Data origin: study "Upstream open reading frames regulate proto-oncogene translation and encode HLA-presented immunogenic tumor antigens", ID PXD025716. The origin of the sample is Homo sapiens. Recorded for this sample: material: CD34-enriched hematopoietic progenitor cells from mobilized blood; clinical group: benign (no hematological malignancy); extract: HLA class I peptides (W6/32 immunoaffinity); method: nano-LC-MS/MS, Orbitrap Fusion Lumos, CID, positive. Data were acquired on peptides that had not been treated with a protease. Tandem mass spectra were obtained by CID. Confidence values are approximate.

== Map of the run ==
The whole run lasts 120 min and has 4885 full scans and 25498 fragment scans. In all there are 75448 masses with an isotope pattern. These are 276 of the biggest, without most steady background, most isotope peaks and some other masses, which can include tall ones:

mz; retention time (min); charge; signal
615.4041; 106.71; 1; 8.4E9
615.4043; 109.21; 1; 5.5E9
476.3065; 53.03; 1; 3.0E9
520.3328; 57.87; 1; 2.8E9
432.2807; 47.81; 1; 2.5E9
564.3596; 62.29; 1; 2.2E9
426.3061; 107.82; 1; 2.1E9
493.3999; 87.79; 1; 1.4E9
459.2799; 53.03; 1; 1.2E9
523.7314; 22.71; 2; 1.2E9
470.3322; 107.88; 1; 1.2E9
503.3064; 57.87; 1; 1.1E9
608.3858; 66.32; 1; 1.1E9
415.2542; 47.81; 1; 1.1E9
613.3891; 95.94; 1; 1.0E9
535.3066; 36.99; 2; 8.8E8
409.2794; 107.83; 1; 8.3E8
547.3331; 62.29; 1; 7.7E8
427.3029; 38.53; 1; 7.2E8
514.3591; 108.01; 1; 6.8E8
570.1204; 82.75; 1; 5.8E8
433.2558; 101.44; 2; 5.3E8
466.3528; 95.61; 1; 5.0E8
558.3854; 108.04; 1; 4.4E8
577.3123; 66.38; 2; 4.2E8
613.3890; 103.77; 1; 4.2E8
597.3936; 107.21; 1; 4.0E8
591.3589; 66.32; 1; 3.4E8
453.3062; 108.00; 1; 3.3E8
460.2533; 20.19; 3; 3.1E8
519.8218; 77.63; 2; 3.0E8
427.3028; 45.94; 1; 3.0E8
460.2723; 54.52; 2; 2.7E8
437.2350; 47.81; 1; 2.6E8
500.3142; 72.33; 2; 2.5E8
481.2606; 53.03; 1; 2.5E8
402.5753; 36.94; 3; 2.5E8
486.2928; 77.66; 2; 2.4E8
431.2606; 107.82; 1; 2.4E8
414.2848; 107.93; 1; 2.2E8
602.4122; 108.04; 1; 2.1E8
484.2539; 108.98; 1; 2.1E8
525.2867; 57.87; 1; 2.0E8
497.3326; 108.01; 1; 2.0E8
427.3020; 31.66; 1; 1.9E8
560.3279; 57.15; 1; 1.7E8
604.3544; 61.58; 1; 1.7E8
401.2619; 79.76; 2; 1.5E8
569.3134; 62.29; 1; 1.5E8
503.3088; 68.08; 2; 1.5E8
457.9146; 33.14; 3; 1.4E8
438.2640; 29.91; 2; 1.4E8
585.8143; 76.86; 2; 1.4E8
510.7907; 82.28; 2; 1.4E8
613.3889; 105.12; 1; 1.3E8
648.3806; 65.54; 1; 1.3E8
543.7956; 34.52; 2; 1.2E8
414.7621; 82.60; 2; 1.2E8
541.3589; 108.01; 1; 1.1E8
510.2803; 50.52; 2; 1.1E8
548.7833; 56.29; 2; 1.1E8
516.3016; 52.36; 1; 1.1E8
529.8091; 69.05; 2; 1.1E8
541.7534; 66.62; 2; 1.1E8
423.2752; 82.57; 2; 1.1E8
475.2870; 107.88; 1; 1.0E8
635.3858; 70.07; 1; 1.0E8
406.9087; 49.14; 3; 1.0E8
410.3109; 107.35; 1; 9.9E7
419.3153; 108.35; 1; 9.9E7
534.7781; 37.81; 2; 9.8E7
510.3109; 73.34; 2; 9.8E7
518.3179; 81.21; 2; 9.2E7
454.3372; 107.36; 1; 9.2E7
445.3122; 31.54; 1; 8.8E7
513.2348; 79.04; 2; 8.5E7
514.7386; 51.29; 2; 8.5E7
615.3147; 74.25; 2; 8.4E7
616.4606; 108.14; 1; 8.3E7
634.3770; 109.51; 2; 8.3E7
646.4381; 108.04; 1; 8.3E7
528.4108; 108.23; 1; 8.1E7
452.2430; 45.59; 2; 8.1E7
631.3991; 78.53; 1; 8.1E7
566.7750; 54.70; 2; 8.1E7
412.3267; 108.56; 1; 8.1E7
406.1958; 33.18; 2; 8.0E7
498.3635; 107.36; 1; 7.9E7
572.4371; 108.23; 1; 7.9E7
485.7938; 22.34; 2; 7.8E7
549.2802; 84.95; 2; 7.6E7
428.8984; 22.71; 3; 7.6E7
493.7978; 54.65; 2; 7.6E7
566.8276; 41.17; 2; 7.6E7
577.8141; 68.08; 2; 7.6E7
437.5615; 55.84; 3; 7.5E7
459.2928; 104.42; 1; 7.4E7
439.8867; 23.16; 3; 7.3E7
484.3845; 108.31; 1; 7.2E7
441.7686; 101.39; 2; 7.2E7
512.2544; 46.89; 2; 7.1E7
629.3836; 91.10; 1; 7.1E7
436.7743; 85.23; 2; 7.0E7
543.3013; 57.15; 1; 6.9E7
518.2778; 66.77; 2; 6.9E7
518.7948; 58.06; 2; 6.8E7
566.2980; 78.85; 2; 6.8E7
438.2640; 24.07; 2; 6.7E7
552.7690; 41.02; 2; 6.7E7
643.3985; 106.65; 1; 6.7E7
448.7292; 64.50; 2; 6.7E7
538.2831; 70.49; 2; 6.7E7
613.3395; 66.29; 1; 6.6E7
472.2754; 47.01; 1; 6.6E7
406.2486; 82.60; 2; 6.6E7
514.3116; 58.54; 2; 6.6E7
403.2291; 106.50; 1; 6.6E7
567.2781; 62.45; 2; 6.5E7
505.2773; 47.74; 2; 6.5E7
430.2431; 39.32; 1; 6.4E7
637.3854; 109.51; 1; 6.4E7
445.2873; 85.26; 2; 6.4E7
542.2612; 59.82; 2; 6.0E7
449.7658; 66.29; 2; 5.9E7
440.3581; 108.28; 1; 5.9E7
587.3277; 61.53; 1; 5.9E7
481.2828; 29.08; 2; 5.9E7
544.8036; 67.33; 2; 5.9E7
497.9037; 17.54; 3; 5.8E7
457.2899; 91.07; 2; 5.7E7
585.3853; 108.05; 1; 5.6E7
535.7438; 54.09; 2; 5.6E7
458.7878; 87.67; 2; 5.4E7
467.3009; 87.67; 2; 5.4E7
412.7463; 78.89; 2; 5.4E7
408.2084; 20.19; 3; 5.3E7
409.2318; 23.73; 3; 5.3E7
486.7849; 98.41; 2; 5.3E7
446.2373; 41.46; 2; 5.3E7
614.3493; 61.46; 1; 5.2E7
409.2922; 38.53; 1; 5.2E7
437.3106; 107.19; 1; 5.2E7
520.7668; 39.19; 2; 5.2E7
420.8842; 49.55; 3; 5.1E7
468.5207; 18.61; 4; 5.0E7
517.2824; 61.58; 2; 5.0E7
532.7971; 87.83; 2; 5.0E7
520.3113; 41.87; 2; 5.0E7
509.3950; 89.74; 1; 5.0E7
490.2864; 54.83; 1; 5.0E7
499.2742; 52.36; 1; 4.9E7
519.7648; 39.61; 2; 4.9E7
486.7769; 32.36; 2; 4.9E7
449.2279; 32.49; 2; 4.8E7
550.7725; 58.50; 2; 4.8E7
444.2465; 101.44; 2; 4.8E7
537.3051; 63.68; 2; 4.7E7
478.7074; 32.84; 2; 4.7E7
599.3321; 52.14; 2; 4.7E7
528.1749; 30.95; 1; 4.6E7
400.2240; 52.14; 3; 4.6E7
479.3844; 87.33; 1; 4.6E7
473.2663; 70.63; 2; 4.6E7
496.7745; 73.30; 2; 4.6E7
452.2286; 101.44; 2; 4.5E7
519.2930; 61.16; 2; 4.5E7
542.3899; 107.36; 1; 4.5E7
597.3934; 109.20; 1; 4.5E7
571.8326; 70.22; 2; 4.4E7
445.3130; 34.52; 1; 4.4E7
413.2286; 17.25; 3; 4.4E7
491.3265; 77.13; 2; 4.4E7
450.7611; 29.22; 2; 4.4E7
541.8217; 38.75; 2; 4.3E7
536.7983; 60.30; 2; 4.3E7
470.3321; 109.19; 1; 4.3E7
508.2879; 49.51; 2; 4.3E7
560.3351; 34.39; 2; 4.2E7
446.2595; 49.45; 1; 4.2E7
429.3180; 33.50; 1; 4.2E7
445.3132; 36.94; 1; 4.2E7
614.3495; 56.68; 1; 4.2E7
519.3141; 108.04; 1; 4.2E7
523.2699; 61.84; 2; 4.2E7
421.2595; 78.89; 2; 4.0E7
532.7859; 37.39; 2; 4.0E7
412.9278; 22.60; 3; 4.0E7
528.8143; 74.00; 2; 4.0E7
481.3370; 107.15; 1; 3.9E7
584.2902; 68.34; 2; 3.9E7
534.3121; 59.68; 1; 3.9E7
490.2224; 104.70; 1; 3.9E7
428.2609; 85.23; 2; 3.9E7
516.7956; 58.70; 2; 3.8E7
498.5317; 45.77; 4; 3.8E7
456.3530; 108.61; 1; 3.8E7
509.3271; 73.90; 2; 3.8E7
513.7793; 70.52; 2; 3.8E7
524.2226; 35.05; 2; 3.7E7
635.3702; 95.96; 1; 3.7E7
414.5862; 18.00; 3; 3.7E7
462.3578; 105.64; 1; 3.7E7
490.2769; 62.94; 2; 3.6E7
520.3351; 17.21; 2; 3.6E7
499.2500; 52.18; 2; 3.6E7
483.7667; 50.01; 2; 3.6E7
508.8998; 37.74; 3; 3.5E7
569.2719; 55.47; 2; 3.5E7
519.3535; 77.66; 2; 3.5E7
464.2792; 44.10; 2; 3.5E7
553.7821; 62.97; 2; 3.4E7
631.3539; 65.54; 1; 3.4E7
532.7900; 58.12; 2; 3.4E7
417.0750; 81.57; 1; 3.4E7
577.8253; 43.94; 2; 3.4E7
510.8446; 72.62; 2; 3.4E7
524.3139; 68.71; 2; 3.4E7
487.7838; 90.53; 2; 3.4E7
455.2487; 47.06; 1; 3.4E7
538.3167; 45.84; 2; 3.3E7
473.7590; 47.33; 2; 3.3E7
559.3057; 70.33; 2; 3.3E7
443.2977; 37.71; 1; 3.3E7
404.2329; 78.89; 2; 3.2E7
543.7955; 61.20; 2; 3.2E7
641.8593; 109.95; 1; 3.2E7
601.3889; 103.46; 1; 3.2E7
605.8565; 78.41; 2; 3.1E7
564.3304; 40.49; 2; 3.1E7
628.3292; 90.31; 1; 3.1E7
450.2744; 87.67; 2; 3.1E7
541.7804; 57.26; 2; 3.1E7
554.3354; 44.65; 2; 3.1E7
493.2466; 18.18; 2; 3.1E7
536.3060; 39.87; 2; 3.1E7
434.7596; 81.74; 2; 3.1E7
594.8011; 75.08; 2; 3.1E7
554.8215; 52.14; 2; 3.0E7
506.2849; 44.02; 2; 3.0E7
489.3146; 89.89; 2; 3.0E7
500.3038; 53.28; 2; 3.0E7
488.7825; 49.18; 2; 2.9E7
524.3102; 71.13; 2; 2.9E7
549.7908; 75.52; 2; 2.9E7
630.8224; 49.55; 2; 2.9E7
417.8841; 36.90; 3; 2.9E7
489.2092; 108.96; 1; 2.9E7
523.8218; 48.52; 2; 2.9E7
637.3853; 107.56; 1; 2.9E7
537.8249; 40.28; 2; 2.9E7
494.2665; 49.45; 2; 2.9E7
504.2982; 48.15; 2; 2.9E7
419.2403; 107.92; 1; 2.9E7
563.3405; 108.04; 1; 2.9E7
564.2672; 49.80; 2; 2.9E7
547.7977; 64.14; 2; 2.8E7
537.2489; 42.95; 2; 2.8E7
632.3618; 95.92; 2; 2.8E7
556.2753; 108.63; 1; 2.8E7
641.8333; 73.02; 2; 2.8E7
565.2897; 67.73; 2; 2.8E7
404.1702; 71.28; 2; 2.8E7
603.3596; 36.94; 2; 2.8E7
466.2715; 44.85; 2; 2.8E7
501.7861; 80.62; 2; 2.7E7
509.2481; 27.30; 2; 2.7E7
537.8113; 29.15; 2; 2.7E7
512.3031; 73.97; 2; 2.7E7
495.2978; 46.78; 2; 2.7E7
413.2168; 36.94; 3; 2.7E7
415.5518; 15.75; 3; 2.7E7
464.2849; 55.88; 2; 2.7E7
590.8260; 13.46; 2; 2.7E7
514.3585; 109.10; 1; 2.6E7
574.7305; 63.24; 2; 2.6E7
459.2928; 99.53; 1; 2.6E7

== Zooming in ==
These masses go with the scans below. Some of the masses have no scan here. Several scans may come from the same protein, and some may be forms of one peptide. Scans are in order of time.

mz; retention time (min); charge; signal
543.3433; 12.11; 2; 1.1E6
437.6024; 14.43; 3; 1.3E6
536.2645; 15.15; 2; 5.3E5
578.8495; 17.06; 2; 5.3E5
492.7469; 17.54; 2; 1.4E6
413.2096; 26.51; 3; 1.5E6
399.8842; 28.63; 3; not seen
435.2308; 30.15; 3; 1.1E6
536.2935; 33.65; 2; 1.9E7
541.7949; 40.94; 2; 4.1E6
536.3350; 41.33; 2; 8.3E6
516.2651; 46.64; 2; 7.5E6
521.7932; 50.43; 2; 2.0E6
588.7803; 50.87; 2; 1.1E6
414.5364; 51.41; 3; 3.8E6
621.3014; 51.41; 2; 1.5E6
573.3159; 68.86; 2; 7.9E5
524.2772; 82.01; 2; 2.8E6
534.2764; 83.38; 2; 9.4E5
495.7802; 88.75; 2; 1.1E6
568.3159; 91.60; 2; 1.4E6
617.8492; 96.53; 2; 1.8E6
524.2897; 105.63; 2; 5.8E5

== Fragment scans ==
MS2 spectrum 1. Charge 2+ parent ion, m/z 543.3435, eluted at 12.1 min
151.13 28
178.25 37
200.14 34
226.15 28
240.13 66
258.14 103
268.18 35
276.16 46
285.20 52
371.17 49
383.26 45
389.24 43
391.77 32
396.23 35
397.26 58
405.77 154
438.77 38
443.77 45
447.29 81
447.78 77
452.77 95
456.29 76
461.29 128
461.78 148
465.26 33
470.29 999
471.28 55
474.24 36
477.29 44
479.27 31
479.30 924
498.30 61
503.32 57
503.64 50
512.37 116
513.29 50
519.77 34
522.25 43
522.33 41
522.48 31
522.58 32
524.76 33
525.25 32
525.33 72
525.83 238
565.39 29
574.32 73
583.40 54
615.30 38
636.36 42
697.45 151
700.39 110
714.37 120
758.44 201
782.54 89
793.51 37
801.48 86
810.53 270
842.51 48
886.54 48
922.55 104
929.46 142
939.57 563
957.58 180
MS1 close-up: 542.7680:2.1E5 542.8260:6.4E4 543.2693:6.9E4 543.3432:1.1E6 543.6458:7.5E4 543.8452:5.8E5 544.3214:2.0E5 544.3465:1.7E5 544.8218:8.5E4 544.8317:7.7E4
Likeliest peptide: KRVKANLEK
Match confidence: 0.99
Interpreted peaks:
- 200.14: int. KA
- 258.14: y2-18
- 268.18: b2-17
- 276.16: y2
- 285.20: b2
- 389.24: y3
- 397.26: b7-17^2
- 405.77: b7^2
- 461.29: b8-18^2
- 461.78: b8-17^2
- 470.29: b8^2
- 479.30: y8^2
- 512.37: b4
- 565.39: b5-18
- 574.32: y5
- 583.40: b5
- 697.45: b6
- 782.54: a7
- 793.51: b7-17
- 801.48: y7
- 810.53: b7
- 922.55: b8-17
- 939.57: b8
- 957.58: y8

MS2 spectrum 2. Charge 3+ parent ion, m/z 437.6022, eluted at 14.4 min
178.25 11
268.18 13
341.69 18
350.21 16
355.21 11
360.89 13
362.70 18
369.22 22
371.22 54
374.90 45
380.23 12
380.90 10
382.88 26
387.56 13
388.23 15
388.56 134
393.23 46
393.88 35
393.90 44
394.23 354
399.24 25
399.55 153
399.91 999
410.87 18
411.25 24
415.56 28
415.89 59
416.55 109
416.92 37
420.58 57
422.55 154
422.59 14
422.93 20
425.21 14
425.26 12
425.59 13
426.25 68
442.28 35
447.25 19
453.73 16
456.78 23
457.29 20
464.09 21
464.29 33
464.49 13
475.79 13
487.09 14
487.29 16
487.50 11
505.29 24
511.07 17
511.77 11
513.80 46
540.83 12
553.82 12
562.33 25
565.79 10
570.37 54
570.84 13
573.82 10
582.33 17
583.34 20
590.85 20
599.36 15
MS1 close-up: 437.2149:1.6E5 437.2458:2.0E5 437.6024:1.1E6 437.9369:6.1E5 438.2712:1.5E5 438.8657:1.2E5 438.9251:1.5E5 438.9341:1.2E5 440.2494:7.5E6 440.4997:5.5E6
Likeliest peptide: KRNWRKPRGI
Match confidence: 0.90
Interpreted peaks:
- 268.18: b2-17
- 362.70: b5-17^2
- 371.22: b5^2
- 442.28: y4
- 456.78: y7^2
- 505.29: y8-17^2
- 513.80: y8^2
- 570.37: y5
- 583.34: y9-17^2

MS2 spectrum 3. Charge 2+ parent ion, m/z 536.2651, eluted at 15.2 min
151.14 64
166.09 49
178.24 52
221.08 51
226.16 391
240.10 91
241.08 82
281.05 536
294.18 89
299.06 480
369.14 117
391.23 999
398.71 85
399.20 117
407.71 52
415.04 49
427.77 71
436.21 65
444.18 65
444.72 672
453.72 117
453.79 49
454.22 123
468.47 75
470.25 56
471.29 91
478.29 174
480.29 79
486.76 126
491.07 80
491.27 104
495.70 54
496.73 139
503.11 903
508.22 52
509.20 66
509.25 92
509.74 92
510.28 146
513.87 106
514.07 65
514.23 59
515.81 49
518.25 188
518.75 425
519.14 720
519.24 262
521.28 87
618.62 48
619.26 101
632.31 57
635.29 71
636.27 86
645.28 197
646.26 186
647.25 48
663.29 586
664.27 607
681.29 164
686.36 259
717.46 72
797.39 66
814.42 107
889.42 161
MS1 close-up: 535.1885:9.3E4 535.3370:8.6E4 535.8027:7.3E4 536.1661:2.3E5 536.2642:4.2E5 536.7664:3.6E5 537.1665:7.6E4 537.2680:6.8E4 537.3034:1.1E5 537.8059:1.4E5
Likeliest peptide: QEQGTHPKF
Match confidence: 0.99
Interpreted peaks:
- 166.09: y1
- 240.10: b2-18
- 241.08: b2-17
- 294.18: y2
- 369.14: b3-17
- 391.23: y3
- 398.71: y7-18^2
- 399.20: y7-17^2
- 407.71: y7^2
- 444.72: b8-18^2
- 453.72: b8^2
- 510.28: y4-18
- 663.29: b6-18
- 664.27: b6-17
- 681.29: b6
- 686.36: y6
- 797.39: y7-17
- 814.42: y7
- 889.42: b8-17

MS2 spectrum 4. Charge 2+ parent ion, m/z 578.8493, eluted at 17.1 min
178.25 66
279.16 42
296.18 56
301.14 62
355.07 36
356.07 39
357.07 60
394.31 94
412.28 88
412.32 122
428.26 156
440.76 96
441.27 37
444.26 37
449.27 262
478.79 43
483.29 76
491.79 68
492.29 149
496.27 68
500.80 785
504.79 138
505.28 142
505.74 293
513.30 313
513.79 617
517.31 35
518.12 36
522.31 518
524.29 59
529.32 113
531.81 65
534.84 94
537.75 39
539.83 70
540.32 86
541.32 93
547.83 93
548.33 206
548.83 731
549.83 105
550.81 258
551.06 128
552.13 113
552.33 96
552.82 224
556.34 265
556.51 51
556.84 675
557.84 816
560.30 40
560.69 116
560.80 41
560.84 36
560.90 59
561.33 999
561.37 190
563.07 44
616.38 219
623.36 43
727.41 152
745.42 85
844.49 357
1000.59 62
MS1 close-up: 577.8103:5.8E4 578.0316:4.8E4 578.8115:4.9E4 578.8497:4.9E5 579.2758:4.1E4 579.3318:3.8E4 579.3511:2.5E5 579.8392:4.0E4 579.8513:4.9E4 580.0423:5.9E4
Likeliest peptide: RRVEVTRQL
Match confidence: 0.99
Interpreted peaks:
- 296.18: b2-17
- 412.28: b3
- 440.76: b7-17^2
- 449.27: b7^2
- 491.79: y8-18^2
- 492.29: y8-17^2
- 500.80: y8^2
- 504.79: b8-17^2
- 513.30: b8^2
- 517.31: y4
- 524.29: b4-17
- 541.32: b4
- 616.38: y5
- 623.36: b5-17
- 727.41: y6-18
- 745.42: y6
- 844.49: y7
- 1000.59: y8

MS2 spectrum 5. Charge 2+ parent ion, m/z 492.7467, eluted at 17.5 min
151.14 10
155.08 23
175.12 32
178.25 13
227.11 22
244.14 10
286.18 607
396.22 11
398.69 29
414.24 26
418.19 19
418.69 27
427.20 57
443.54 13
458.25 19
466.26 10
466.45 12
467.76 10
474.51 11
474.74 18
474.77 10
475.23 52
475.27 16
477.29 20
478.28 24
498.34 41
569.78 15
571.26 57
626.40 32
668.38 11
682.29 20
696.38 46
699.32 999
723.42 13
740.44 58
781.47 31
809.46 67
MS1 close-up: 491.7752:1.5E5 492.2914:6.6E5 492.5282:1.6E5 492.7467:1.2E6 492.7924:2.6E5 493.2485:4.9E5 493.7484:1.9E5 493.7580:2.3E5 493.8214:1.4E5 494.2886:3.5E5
Likeliest peptide: GRNNEQPGL
Match confidence: 0.99
Interpreted peaks:
- 155.08: int. PG
- 286.18: y3
- 396.22: y4-18
- 398.69: b7^2
- 414.24: y4
- 418.19: b8-18^2
- 418.69: b8-17^2
- 427.20: b8^2
- 571.26: b5
- 682.29: b6-17
- 699.32: b6
Likely co-fragmented peptide: SRNGAPLLR (2+), giving y1 175.12, b2 244.14, y4 498.34, y6 626.40, b7 696.38, y7 740.44, b8 809.46

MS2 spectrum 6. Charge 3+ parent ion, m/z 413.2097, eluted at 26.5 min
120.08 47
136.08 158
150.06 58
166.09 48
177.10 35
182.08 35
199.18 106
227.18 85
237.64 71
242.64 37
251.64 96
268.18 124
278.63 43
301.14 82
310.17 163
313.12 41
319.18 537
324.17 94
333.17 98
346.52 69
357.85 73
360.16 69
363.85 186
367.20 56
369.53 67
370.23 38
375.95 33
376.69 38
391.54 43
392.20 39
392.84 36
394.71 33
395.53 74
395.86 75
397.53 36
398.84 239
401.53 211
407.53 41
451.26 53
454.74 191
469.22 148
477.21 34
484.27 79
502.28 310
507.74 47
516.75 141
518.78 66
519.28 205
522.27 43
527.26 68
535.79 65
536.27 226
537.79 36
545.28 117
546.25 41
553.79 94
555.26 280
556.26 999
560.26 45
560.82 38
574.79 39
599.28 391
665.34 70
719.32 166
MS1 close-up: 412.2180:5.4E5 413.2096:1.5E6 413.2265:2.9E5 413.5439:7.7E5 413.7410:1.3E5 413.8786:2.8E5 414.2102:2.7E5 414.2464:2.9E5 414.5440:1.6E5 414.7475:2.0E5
Likeliest peptide: KRFSYSRYM
Match confidence: 0.99
Interpreted peaks:
- 120.08: immonium F
- 136.08: immonium Y
- 150.06: y1
- 251.64: b4-17^2
- 268.18: b2-17
- 278.63: y4^2
- 313.12: y2
- 333.17: b5-17^2
- 360.16: y5^2
- 376.69: b6-17^2
- 407.53: precursor-17^3
- 454.74: b7-17^2
- 469.22: y3
- 477.21: y7^2
- 502.28: b4-17
- 536.27: b8-17^2
- 546.25: y8-18^2
- 555.26: y8^2
- 556.26: y4
- 665.34: b5-17
- 719.32: y5

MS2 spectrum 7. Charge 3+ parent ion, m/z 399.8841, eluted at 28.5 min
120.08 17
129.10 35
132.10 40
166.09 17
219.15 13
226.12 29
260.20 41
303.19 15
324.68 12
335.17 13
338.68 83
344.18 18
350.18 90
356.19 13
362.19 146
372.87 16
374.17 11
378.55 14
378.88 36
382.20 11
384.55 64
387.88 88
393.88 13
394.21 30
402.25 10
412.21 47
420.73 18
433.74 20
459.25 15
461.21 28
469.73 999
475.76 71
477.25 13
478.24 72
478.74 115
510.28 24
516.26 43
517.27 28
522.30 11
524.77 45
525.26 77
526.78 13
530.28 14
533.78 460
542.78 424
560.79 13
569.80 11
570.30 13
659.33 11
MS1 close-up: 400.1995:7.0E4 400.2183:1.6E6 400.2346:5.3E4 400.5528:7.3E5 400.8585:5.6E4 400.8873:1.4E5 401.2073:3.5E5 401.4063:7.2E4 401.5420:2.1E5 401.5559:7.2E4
Likeliest peptide: RRYAEFDKL
Match confidence: 0.99
Interpreted peaks:
- 120.08: immonium F
- 132.10: y1
- 260.20: y2
- 338.68: b5^2
- 393.88: precursor-18^3
- 394.21: precursor-17^3
- 412.21: b6^2
- 459.25: b3-17
- 461.21: b7-17^2
- 469.73: b7^2
- 522.30: y4
- 524.77: b8-18^2
- 525.26: b8-17^2
- 530.28: b4-17
- 533.78: b8^2
- 659.33: b5-17

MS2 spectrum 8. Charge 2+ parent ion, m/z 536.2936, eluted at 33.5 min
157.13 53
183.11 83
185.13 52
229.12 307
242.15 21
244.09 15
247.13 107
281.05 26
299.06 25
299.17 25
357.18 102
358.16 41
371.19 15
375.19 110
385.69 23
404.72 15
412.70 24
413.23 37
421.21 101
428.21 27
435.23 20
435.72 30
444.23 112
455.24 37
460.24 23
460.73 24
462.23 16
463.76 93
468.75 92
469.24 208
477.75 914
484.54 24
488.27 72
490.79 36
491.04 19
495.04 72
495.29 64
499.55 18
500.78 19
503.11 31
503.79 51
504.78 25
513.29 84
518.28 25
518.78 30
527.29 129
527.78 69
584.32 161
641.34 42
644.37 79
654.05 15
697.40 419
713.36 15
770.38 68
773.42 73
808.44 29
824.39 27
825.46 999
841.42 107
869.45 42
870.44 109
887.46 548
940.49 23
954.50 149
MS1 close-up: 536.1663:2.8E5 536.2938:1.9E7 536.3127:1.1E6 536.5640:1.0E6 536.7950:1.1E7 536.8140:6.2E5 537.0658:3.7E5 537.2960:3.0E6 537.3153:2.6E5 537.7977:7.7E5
Likeliest peptide: AINERIQEV
Match confidence: 0.99
Interpreted peaks:
- 157.13: a2
- 185.13: b2
- 229.12: y2-18
- 242.15: int. IQ
- 244.09: int. NE
- 247.13: y2
- 299.17: b3
- 357.18: y3-18
- 358.16: y3-17
- 371.19: int. IQE
- 375.19: y3
- 404.72: b7-17^2
- 413.23: b7^2
- 428.21: b4
- 435.23: y7-18^2
- 435.72: y7-17^2
- 444.23: y7^2
- 468.75: b8-18^2
- 469.24: b8-17^2
- 477.75: b8^2
- 488.27: y4
- 500.78: y8^2
- 527.29: precursor-18^2
- 527.78: precursor-17^2
- 584.32: b5
- 644.37: y5
- 697.40: b6
- 773.42: y6
- 808.44: b7-17
- 825.46: b7
- 869.45: y7-18
- 870.44: y7-17
- 887.46: y7
- 954.50: b8

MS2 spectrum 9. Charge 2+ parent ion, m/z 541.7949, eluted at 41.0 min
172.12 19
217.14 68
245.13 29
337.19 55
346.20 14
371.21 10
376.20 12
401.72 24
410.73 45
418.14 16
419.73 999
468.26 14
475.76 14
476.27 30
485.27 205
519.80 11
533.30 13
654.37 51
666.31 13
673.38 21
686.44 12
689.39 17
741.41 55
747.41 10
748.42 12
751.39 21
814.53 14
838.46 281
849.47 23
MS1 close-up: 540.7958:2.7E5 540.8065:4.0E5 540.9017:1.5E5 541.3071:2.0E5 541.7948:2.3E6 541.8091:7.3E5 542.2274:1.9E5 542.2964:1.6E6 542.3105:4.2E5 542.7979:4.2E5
Likeliest peptide: MLPSGFRKF
Match confidence: 0.99
Interpreted peaks:
- 217.14: a2
- 245.13: b2
- 371.21: y6^2
- 410.73: y7-18^2
- 419.73: y7^2
- 476.27: y8^2
- 654.37: y5
- 673.38: int. PSGFRK
- 741.41: y6
- 838.46: y7

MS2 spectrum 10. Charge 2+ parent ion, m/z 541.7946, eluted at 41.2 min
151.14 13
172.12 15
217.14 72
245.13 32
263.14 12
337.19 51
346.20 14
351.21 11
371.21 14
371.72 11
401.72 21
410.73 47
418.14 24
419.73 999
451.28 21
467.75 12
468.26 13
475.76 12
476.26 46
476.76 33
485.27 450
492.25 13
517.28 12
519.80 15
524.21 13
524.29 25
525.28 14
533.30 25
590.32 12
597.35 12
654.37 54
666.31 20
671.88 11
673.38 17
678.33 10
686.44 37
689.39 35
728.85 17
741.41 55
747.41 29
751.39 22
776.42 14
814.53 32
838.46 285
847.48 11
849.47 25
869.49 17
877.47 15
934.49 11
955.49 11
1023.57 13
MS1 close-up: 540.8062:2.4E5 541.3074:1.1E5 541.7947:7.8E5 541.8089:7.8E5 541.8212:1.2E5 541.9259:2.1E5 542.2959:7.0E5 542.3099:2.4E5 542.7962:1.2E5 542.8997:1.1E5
The same precursor as scan 9 and at about the same time. Recurring here: scan 9's b2, y5, y6, y6^2, y7 and y7^2.
Likeliest peptide: MLPSGFRKF
Match confidence: 0.99
Interpreted peaks:
- 217.14: a2
- 245.13: b2
- 371.21: y6^2
- 410.73: y7-18^2
- 419.73: y7^2
- 597.35: y4
- 654.37: y5
- 673.38: int. PSGFRK
- 741.41: y6
- 838.46: y7

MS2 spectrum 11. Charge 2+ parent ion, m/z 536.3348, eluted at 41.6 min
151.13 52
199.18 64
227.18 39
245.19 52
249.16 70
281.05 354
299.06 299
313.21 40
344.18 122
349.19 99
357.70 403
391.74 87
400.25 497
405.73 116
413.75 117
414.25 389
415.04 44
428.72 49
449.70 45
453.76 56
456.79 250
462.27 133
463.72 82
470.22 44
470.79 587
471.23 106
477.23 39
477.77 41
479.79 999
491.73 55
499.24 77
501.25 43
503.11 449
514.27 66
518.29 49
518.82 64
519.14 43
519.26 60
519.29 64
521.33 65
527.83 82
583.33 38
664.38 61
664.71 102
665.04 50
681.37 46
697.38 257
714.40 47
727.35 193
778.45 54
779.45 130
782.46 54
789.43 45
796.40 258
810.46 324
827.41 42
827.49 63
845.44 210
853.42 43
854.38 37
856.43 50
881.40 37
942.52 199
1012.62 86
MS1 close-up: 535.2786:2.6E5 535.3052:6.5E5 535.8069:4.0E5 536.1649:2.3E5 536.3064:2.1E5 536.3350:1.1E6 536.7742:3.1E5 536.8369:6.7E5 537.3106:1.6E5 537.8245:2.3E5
Likeliest peptide: RRSSINILL
Match confidence: 0.99
Interpreted peaks:
- 227.18: y2-18
- 245.19: y2
- 313.21: b2
- 349.19: b6-17^2
- 357.70: b6^2
- 405.73: b7-17^2
- 414.25: b7^2
- 462.27: b8-17^2
- 470.79: b8^2
- 527.83: precursor-17^2
- 583.33: b5-17
- 697.38: b6-17
- 714.40: b6
- 810.46: b7-17
- 827.49: b7

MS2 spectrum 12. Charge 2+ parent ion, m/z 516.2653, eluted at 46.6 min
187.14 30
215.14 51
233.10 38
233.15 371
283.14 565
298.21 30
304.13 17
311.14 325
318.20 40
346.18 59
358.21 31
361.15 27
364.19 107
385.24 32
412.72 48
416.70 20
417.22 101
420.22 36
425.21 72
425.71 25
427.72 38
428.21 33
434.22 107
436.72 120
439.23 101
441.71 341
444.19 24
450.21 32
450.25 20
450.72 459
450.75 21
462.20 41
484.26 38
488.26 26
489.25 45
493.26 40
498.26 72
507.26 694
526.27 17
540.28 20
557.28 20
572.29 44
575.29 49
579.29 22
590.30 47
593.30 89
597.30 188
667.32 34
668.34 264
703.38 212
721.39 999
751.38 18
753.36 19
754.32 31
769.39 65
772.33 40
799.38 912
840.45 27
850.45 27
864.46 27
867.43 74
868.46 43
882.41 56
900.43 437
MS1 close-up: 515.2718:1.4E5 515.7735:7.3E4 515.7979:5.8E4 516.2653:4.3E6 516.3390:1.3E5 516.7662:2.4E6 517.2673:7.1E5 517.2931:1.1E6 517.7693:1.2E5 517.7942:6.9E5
Likeliest peptide: YFKSAAMTL
Match confidence: 0.99
Interpreted peaks:
- 215.14: y2-18
- 233.10: int. MT
- 233.15: y2
- 283.14: a2
- 304.13: int. AMT
- 311.14: b2
- 346.18: y3-18
- 358.21: int. KSAA
- 361.15: int. SAAM
- 364.19: y3
- 417.22: y4-18
- 439.23: b3
- 441.71: b8-18^2
- 450.72: b8^2
- 488.26: y5-18
- 507.26: precursor-18^2
- 526.27: b4
- 575.29: y6-18
- 579.29: b5-18
- 593.30: y6
- 597.30: b5
- 668.34: b6
- 703.38: y7-18
- 721.39: y7
- 799.38: b7
- 850.45: y8-18
- 868.46: y8
- 882.41: b8-18
- 900.43: b8

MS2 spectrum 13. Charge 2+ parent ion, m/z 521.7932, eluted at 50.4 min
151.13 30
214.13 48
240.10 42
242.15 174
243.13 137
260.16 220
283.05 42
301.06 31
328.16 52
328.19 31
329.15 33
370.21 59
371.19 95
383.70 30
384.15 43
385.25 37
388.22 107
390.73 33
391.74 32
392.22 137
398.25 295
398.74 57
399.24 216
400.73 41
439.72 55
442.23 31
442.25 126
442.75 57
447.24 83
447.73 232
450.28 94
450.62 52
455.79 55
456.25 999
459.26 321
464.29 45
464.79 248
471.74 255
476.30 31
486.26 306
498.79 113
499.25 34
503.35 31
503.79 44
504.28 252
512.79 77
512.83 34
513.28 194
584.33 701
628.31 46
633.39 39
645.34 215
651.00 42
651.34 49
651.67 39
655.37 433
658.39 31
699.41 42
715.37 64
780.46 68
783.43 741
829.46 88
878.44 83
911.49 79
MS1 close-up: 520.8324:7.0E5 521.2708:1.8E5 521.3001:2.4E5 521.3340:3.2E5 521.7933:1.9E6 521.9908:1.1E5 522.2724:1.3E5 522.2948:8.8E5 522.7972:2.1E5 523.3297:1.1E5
Likeliest peptide: GRLAWAQQL
Match confidence: 0.99
Interpreted peaks:
- 214.13: b2
- 242.15: y2-18
- 243.13: y2-17
- 260.16: y2
- 328.16: int. AQQ
- 328.19: b6^2
- 370.21: y3-18
- 371.19: y3-17
- 383.70: b7-17^2
- 388.22: y3
- 392.22: b7^2
- 398.25: b4
- 442.23: y4-17
- 447.24: b8-18^2
- 447.73: b8-17^2
- 456.25: b8^2
- 459.26: y4
- 512.79: precursor-18^2
- 513.28: precursor-17^2
- 584.33: b5
- 628.31: y5-17
- 645.34: y5
- 655.37: b6
- 783.43: b7
- 829.46: y7
- 911.49: b8

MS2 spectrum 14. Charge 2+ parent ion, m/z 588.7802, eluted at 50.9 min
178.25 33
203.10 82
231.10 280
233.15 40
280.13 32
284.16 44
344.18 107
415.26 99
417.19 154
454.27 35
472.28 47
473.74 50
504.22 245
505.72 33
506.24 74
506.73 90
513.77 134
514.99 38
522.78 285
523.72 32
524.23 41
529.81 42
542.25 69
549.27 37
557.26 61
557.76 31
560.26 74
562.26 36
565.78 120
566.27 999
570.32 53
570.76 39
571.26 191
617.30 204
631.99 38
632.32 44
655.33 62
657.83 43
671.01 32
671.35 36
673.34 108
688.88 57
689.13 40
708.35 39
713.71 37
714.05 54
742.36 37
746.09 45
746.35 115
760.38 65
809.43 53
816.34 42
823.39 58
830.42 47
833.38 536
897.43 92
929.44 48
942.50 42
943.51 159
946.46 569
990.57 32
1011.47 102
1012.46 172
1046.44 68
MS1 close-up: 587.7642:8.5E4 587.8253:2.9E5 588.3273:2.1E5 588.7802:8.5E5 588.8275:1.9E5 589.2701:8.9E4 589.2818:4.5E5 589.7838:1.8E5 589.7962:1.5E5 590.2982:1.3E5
Likeliest peptide: TEISELSHNF
Match confidence: 0.99
Interpreted peaks:
- 203.10: a2
- 231.10: b2
- 280.13: y2
- 344.18: b3
- 417.19: y3
- 473.74: y8^2
- 504.22: y4
- 506.24: b9^2
- 542.25: b5-18
- 560.26: b5
- 617.30: y5
- 655.33: b6-18
- 673.34: b6
- 742.36: b7-18
- 746.35: y6
- 760.38: b7
- 833.38: y7
- 897.43: b8
- 929.44: y8-17
- 946.46: y8
- 1011.47: b9

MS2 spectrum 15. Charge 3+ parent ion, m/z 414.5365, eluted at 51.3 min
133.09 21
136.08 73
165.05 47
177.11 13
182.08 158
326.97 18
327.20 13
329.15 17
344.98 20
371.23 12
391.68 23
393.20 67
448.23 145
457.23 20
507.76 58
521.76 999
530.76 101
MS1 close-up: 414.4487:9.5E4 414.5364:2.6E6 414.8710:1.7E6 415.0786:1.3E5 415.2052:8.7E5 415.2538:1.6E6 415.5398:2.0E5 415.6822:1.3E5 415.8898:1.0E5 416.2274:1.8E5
Likeliest peptide: EERTFHIFY
Match confidence: 0.90
Interpreted peaks:
- 136.08: immonium Y
- 182.08: y1
- 329.15: y2
- 391.68: b6-18^2
- 448.23: b7-18^2
- 457.23: b7^2
- 521.76: b8-18^2
- 530.76: b8^2

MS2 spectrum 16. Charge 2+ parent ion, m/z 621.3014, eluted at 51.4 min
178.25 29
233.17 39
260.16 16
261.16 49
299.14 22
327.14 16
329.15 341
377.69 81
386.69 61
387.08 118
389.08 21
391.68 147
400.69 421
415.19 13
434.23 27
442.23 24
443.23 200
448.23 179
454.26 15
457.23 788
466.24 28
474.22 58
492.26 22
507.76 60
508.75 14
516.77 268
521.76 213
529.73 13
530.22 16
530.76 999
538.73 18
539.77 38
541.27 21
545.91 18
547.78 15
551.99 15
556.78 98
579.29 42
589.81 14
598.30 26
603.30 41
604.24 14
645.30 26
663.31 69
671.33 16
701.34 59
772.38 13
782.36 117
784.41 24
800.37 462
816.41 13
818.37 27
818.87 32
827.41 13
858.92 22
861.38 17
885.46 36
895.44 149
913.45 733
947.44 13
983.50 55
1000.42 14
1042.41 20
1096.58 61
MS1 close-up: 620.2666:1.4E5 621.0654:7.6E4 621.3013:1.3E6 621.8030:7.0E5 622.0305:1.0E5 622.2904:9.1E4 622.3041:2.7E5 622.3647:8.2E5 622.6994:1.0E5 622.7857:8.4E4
The same neutral mass as scan 15, in a different charge state and at about the same time. The peaks in common include scan 15's b7^2, b8^2 and y2.
Likeliest peptide: EERTFHIFY
Match confidence: 0.99
Interpreted peaks:
- 233.17: int. IF-28
- 261.16: int. IF
- 329.15: y2
- 391.68: b6-18^2
- 400.69: b6^2
- 415.19: b3
- 442.23: y3
- 448.23: b7-18^2
- 457.23: b7^2
- 492.26: y7^2
- 521.76: b8-18^2
- 530.76: b8^2
- 547.78: y8-18^2
- 556.78: y8^2
- 579.29: y4
- 645.30: b5-18
- 663.31: b5
- 772.38: a6
- 782.36: b6-18
- 800.37: b6
- 827.41: y6
- 885.46: a7
- 895.44: b7-18
- 913.45: b7

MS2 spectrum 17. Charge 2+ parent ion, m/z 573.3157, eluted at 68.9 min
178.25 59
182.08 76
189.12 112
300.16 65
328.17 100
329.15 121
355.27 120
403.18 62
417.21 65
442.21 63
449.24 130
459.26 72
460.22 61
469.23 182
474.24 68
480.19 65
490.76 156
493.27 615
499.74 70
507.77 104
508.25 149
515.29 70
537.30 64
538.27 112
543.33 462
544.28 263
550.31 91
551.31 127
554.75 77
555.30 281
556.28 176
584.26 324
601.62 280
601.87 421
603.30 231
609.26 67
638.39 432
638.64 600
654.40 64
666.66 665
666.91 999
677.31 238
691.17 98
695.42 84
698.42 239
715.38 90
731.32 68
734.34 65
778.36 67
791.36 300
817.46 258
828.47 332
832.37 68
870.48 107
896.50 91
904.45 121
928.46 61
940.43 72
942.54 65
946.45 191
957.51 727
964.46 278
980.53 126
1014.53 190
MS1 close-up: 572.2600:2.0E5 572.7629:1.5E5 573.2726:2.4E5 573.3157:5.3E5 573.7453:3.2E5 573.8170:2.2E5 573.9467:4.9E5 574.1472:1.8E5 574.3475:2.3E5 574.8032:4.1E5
Likeliest peptide: KLLGMGDIEGL
Match confidence: 0.99
Interpreted peaks:
- 189.12: y2
- 300.16: y3-18
- 355.27: b3
- 507.77: b10^2
- 543.33: b5
- 603.30: y6
- 715.38: b7
- 734.34: y7
- 791.36: y8
- 828.47: b8
- 904.45: y9
- 957.51: b9
- 1014.53: b10

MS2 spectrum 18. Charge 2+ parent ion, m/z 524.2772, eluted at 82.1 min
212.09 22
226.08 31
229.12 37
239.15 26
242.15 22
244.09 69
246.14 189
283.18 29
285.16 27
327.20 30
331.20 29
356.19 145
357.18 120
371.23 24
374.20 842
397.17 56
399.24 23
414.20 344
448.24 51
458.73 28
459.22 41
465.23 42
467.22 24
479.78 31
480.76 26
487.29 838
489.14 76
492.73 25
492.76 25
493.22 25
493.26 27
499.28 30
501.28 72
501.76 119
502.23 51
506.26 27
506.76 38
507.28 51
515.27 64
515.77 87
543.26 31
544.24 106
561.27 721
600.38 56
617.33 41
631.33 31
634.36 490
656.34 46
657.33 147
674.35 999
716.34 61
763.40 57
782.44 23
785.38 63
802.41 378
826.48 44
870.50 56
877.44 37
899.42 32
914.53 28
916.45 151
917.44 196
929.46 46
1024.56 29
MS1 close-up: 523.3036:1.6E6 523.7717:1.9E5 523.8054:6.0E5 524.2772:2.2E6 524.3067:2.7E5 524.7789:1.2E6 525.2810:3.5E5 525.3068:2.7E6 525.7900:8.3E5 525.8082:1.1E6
Likeliest peptide: GLNEFIQNL
Match confidence: 0.99
Interpreted peaks:
- 226.08: int. NE-18
- 229.12: y2-17
- 242.15: int. IQ
- 244.09: int. NE
- 246.14: y2
- 285.16: b3
- 356.19: y3-18
- 357.18: y3-17
- 374.20: y3
- 397.17: b4-17
- 414.20: b4
- 487.29: y4
- 515.27: precursor-18^2
- 515.77: precursor-17^2
- 543.26: b5-18
- 544.24: b5-17
- 561.27: b5
- 617.33: y5-17
- 634.36: y5
- 656.34: b6-18
- 657.33: b6-17
- 674.35: b6
- 763.40: y6
- 785.38: b7-17
- 802.41: b7
- 877.44: y7
- 899.42: b8-17
- 916.45: b8

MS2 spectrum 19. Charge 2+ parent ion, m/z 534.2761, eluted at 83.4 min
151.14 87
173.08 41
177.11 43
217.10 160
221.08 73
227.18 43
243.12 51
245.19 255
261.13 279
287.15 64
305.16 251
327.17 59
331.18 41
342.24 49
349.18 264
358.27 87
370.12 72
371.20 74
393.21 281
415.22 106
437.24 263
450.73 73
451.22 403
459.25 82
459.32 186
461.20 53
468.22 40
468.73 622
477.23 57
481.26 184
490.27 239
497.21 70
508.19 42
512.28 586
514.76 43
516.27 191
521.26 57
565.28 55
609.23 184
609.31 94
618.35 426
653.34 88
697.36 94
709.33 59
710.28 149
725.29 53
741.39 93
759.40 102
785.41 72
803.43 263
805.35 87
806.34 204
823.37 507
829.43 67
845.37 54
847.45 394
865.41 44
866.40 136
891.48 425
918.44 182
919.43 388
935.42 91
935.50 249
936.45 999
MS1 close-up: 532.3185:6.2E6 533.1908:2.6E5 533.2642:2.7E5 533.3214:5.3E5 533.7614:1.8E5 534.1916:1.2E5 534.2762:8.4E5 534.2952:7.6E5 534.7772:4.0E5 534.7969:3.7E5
Likeliest peptide: FMDNTTLLI
Match confidence: 0.98
Interpreted peaks:
- 227.18: y2-18
- 245.19: y2
- 358.27: y3
- 459.32: y4
- 508.19: b4
- 609.23: b5
- 710.28: b6
- 805.35: b7-18
- 806.34: b7-17
- 823.37: b7
- 918.44: b8-18
- 919.43: b8-17
- 936.45: b8

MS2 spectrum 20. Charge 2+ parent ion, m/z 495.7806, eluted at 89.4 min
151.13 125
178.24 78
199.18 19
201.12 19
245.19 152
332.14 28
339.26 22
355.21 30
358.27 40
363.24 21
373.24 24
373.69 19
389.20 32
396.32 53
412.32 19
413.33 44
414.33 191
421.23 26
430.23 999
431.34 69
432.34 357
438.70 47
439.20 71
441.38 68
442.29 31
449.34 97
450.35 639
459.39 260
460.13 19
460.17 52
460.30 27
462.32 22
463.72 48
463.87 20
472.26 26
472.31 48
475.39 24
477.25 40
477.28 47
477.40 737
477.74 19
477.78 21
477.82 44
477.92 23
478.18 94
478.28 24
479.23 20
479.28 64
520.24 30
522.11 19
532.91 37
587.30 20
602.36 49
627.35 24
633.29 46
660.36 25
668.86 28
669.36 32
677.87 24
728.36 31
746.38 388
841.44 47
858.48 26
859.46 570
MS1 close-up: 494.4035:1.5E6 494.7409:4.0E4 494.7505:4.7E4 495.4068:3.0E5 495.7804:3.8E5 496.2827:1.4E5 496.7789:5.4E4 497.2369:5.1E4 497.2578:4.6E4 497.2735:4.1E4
Likeliest peptide: SLDVSMIII
Match confidence: 0.45
Not ruled out: TVIDGM[+15.9949]LLL (confidence 0.30)
Interpreted peaks under the best match:
- 201.12: b2
- 245.19: y2
- 358.27: y3
- 633.29: b6
- 728.36: b7-18
- 746.38: b7
- 841.44: b8-18
- 859.46: b8

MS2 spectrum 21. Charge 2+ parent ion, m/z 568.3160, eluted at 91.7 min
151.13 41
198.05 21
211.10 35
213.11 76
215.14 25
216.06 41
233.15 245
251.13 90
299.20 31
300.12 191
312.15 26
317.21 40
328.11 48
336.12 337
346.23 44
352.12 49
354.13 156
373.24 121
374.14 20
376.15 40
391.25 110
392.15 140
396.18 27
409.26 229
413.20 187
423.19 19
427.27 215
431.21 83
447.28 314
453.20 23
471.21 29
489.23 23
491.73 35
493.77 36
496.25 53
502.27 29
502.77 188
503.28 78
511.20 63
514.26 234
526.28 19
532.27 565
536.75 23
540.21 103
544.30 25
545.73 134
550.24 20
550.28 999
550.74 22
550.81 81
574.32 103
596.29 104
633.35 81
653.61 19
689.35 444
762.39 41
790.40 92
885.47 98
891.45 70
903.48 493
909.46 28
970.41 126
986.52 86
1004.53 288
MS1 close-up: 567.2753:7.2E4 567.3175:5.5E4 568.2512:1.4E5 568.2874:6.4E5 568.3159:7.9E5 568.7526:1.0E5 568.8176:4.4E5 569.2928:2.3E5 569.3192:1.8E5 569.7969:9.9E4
Likeliest peptide: LLFEADTITL
Match confidence: 0.99
Interpreted peaks:
- 215.14: y2-18
- 233.15: y2
- 346.23: y3
- 431.21: int. DTIT
- 447.28: y4
- 503.28: b4
- 544.30: y5-18
- 574.32: b5
- 633.35: y6
- 689.35: b6
- 762.39: y7
- 790.40: b7
- 885.47: b8-18
- 891.45: y8-18
- 903.48: b8
- 909.46: y8
- 986.52: b9-18
- 1004.53: b9

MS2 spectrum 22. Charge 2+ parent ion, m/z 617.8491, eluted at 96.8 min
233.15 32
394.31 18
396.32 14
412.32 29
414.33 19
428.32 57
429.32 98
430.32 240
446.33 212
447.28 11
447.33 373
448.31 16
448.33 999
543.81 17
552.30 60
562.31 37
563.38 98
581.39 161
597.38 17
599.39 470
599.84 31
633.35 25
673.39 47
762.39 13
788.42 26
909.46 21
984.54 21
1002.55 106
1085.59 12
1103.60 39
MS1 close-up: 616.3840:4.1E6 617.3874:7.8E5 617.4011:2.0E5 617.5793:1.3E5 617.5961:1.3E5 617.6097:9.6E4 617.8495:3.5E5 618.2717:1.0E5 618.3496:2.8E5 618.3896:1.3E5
Compared with scan 21, the neutral mass is about 99.07 Da heavier. The peaks in common include scan 21's y2, y4, y6, y7 and y8. Shifted by that mass: that scan's b5 to 673.39 (b6 here), b6 to 788.42 (b7 here), b8 to 1002.55 (b9 here), b9 to 1103.60 (b10 here).
Likeliest peptide: VLLFEADTITL
Match confidence: 0.90
Interpreted peaks:
- 233.15: y2
- 447.28: y4
- 562.31: y5
- 633.35: y6
- 673.39: b6
- 762.39: y7
- 788.42: b7
- 909.46: y8
- 984.54: b9-18
- 1002.55: b9
- 1085.59: b10-18
- 1103.60: b10

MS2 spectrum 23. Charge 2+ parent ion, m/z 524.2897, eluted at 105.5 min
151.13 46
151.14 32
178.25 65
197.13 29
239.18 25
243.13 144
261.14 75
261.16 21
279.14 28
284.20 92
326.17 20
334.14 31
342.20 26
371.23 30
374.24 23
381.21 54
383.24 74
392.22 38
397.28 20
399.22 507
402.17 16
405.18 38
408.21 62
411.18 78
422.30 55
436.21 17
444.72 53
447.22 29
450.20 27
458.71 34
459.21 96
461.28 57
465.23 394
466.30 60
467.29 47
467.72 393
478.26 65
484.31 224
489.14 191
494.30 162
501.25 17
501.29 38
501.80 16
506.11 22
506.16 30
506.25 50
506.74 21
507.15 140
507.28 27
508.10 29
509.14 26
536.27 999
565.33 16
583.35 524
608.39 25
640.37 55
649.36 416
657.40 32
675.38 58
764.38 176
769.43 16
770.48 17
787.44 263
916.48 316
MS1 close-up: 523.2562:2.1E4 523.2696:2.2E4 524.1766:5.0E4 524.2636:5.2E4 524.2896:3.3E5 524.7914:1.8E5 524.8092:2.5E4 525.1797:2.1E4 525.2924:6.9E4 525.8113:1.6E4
Likeliest peptide: GILDIAGFEI
Match confidence: 0.99
Interpreted peaks:
- 243.13: y2-18
- 261.14: y2
- 284.20: b3
- 334.14: int. GFE
- 342.20: int. ILD
- 371.23: a4
- 381.21: b4-18
- 399.22: b4
- 405.18: int. AGFE
- 408.21: y3
- 447.22: y4-18
- 465.23: y4
- 494.30: b5-18
- 536.27: y5
- 565.33: b6-18
- 583.35: b6
- 640.37: b7
- 649.36: y6
- 764.38: y7
- 769.43: b8-18
- 787.44: b8
- 916.48: b9

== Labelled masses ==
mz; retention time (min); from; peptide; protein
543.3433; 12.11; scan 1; KRVKANLEK; MYH9
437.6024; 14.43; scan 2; KRNWRKPRGI; RPL32
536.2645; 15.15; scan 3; QEQGTHPKF; MYH9
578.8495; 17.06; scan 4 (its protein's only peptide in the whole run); RRVEVTRQL; HERC5 (rests on one peptide)
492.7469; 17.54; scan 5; GRNNEQPGL; USP15
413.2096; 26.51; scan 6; KRFSYSRYM; USP15
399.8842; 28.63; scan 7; RRYAEFDKL; SGK3
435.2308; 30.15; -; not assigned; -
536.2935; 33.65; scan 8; AINERIQEV; RETN
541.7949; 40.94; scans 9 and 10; MLPSGFRKF; RPL32
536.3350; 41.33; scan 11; RRSSINILL; RALGAPB
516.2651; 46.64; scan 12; YFKSAAMTL; BCLAF1
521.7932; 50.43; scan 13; GRLAWAQQL; RALGAPB
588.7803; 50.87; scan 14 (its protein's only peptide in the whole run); TEISELSHNF; TXNDC12 (rests on one peptide)
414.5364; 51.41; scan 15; EERTFHIFY; MYH9
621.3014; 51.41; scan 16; EERTFHIFY; MYH9
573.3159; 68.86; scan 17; KLLGMGDIEGL; SRP54
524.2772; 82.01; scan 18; GLNEFIQNL; SGK3
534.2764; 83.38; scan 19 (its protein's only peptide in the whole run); FMDNTTLLI; NEK9 (rests on one peptide)
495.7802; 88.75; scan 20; SLDVSMIII (only a guess); -
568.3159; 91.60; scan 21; LLFEADTITL; NCOA4
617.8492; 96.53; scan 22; VLLFEADTITL; NCOA4
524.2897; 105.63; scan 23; GILDIAGFEI; MYH9 (or a close relative)

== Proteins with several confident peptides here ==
- Scans 1, 3, 15, 16 and 23: 4 peptides of Myosin-9 (MYH9, P35579). These scans cover residues 270-278, 449-458, 548-556 and 1209-1217 of its 1960 residues. 1 of the peptides could also come from a close relative.
- Scans 2, 9 and 10: 2 peptides of Large ribosomal subunit protein eL32 (RPL32, P62910). These scans cover residues 32-41 and 69-77 of its 135 residues.
- Scans 5 and 6: 2 peptides of Ubiquitin carboxyl-terminal hydrolase 15 (USP15, Q9Y4E8). These scans cover residues 280-288 and 836-844 of its 981 residues.
- Scans 7 and 18: 2 peptides of Serine/threonine-protein kinase Sgk3 (SGK3, Q96BR1). These scans cover residues 49-57 and 93-101 of its 496 residues.
- Scans 11 and 13: 2 peptides of Ral GTPase-activating protein subunit beta (RALGAPB, Q86X10). These scans cover residues 611-619 and 983-991 of its 1494 residues.
- Scans 21 and 22: 2 peptides of Nuclear receptor coactivator 4 (NCOA4, Q13772). These scans cover residues 137-147 of its 614 residues.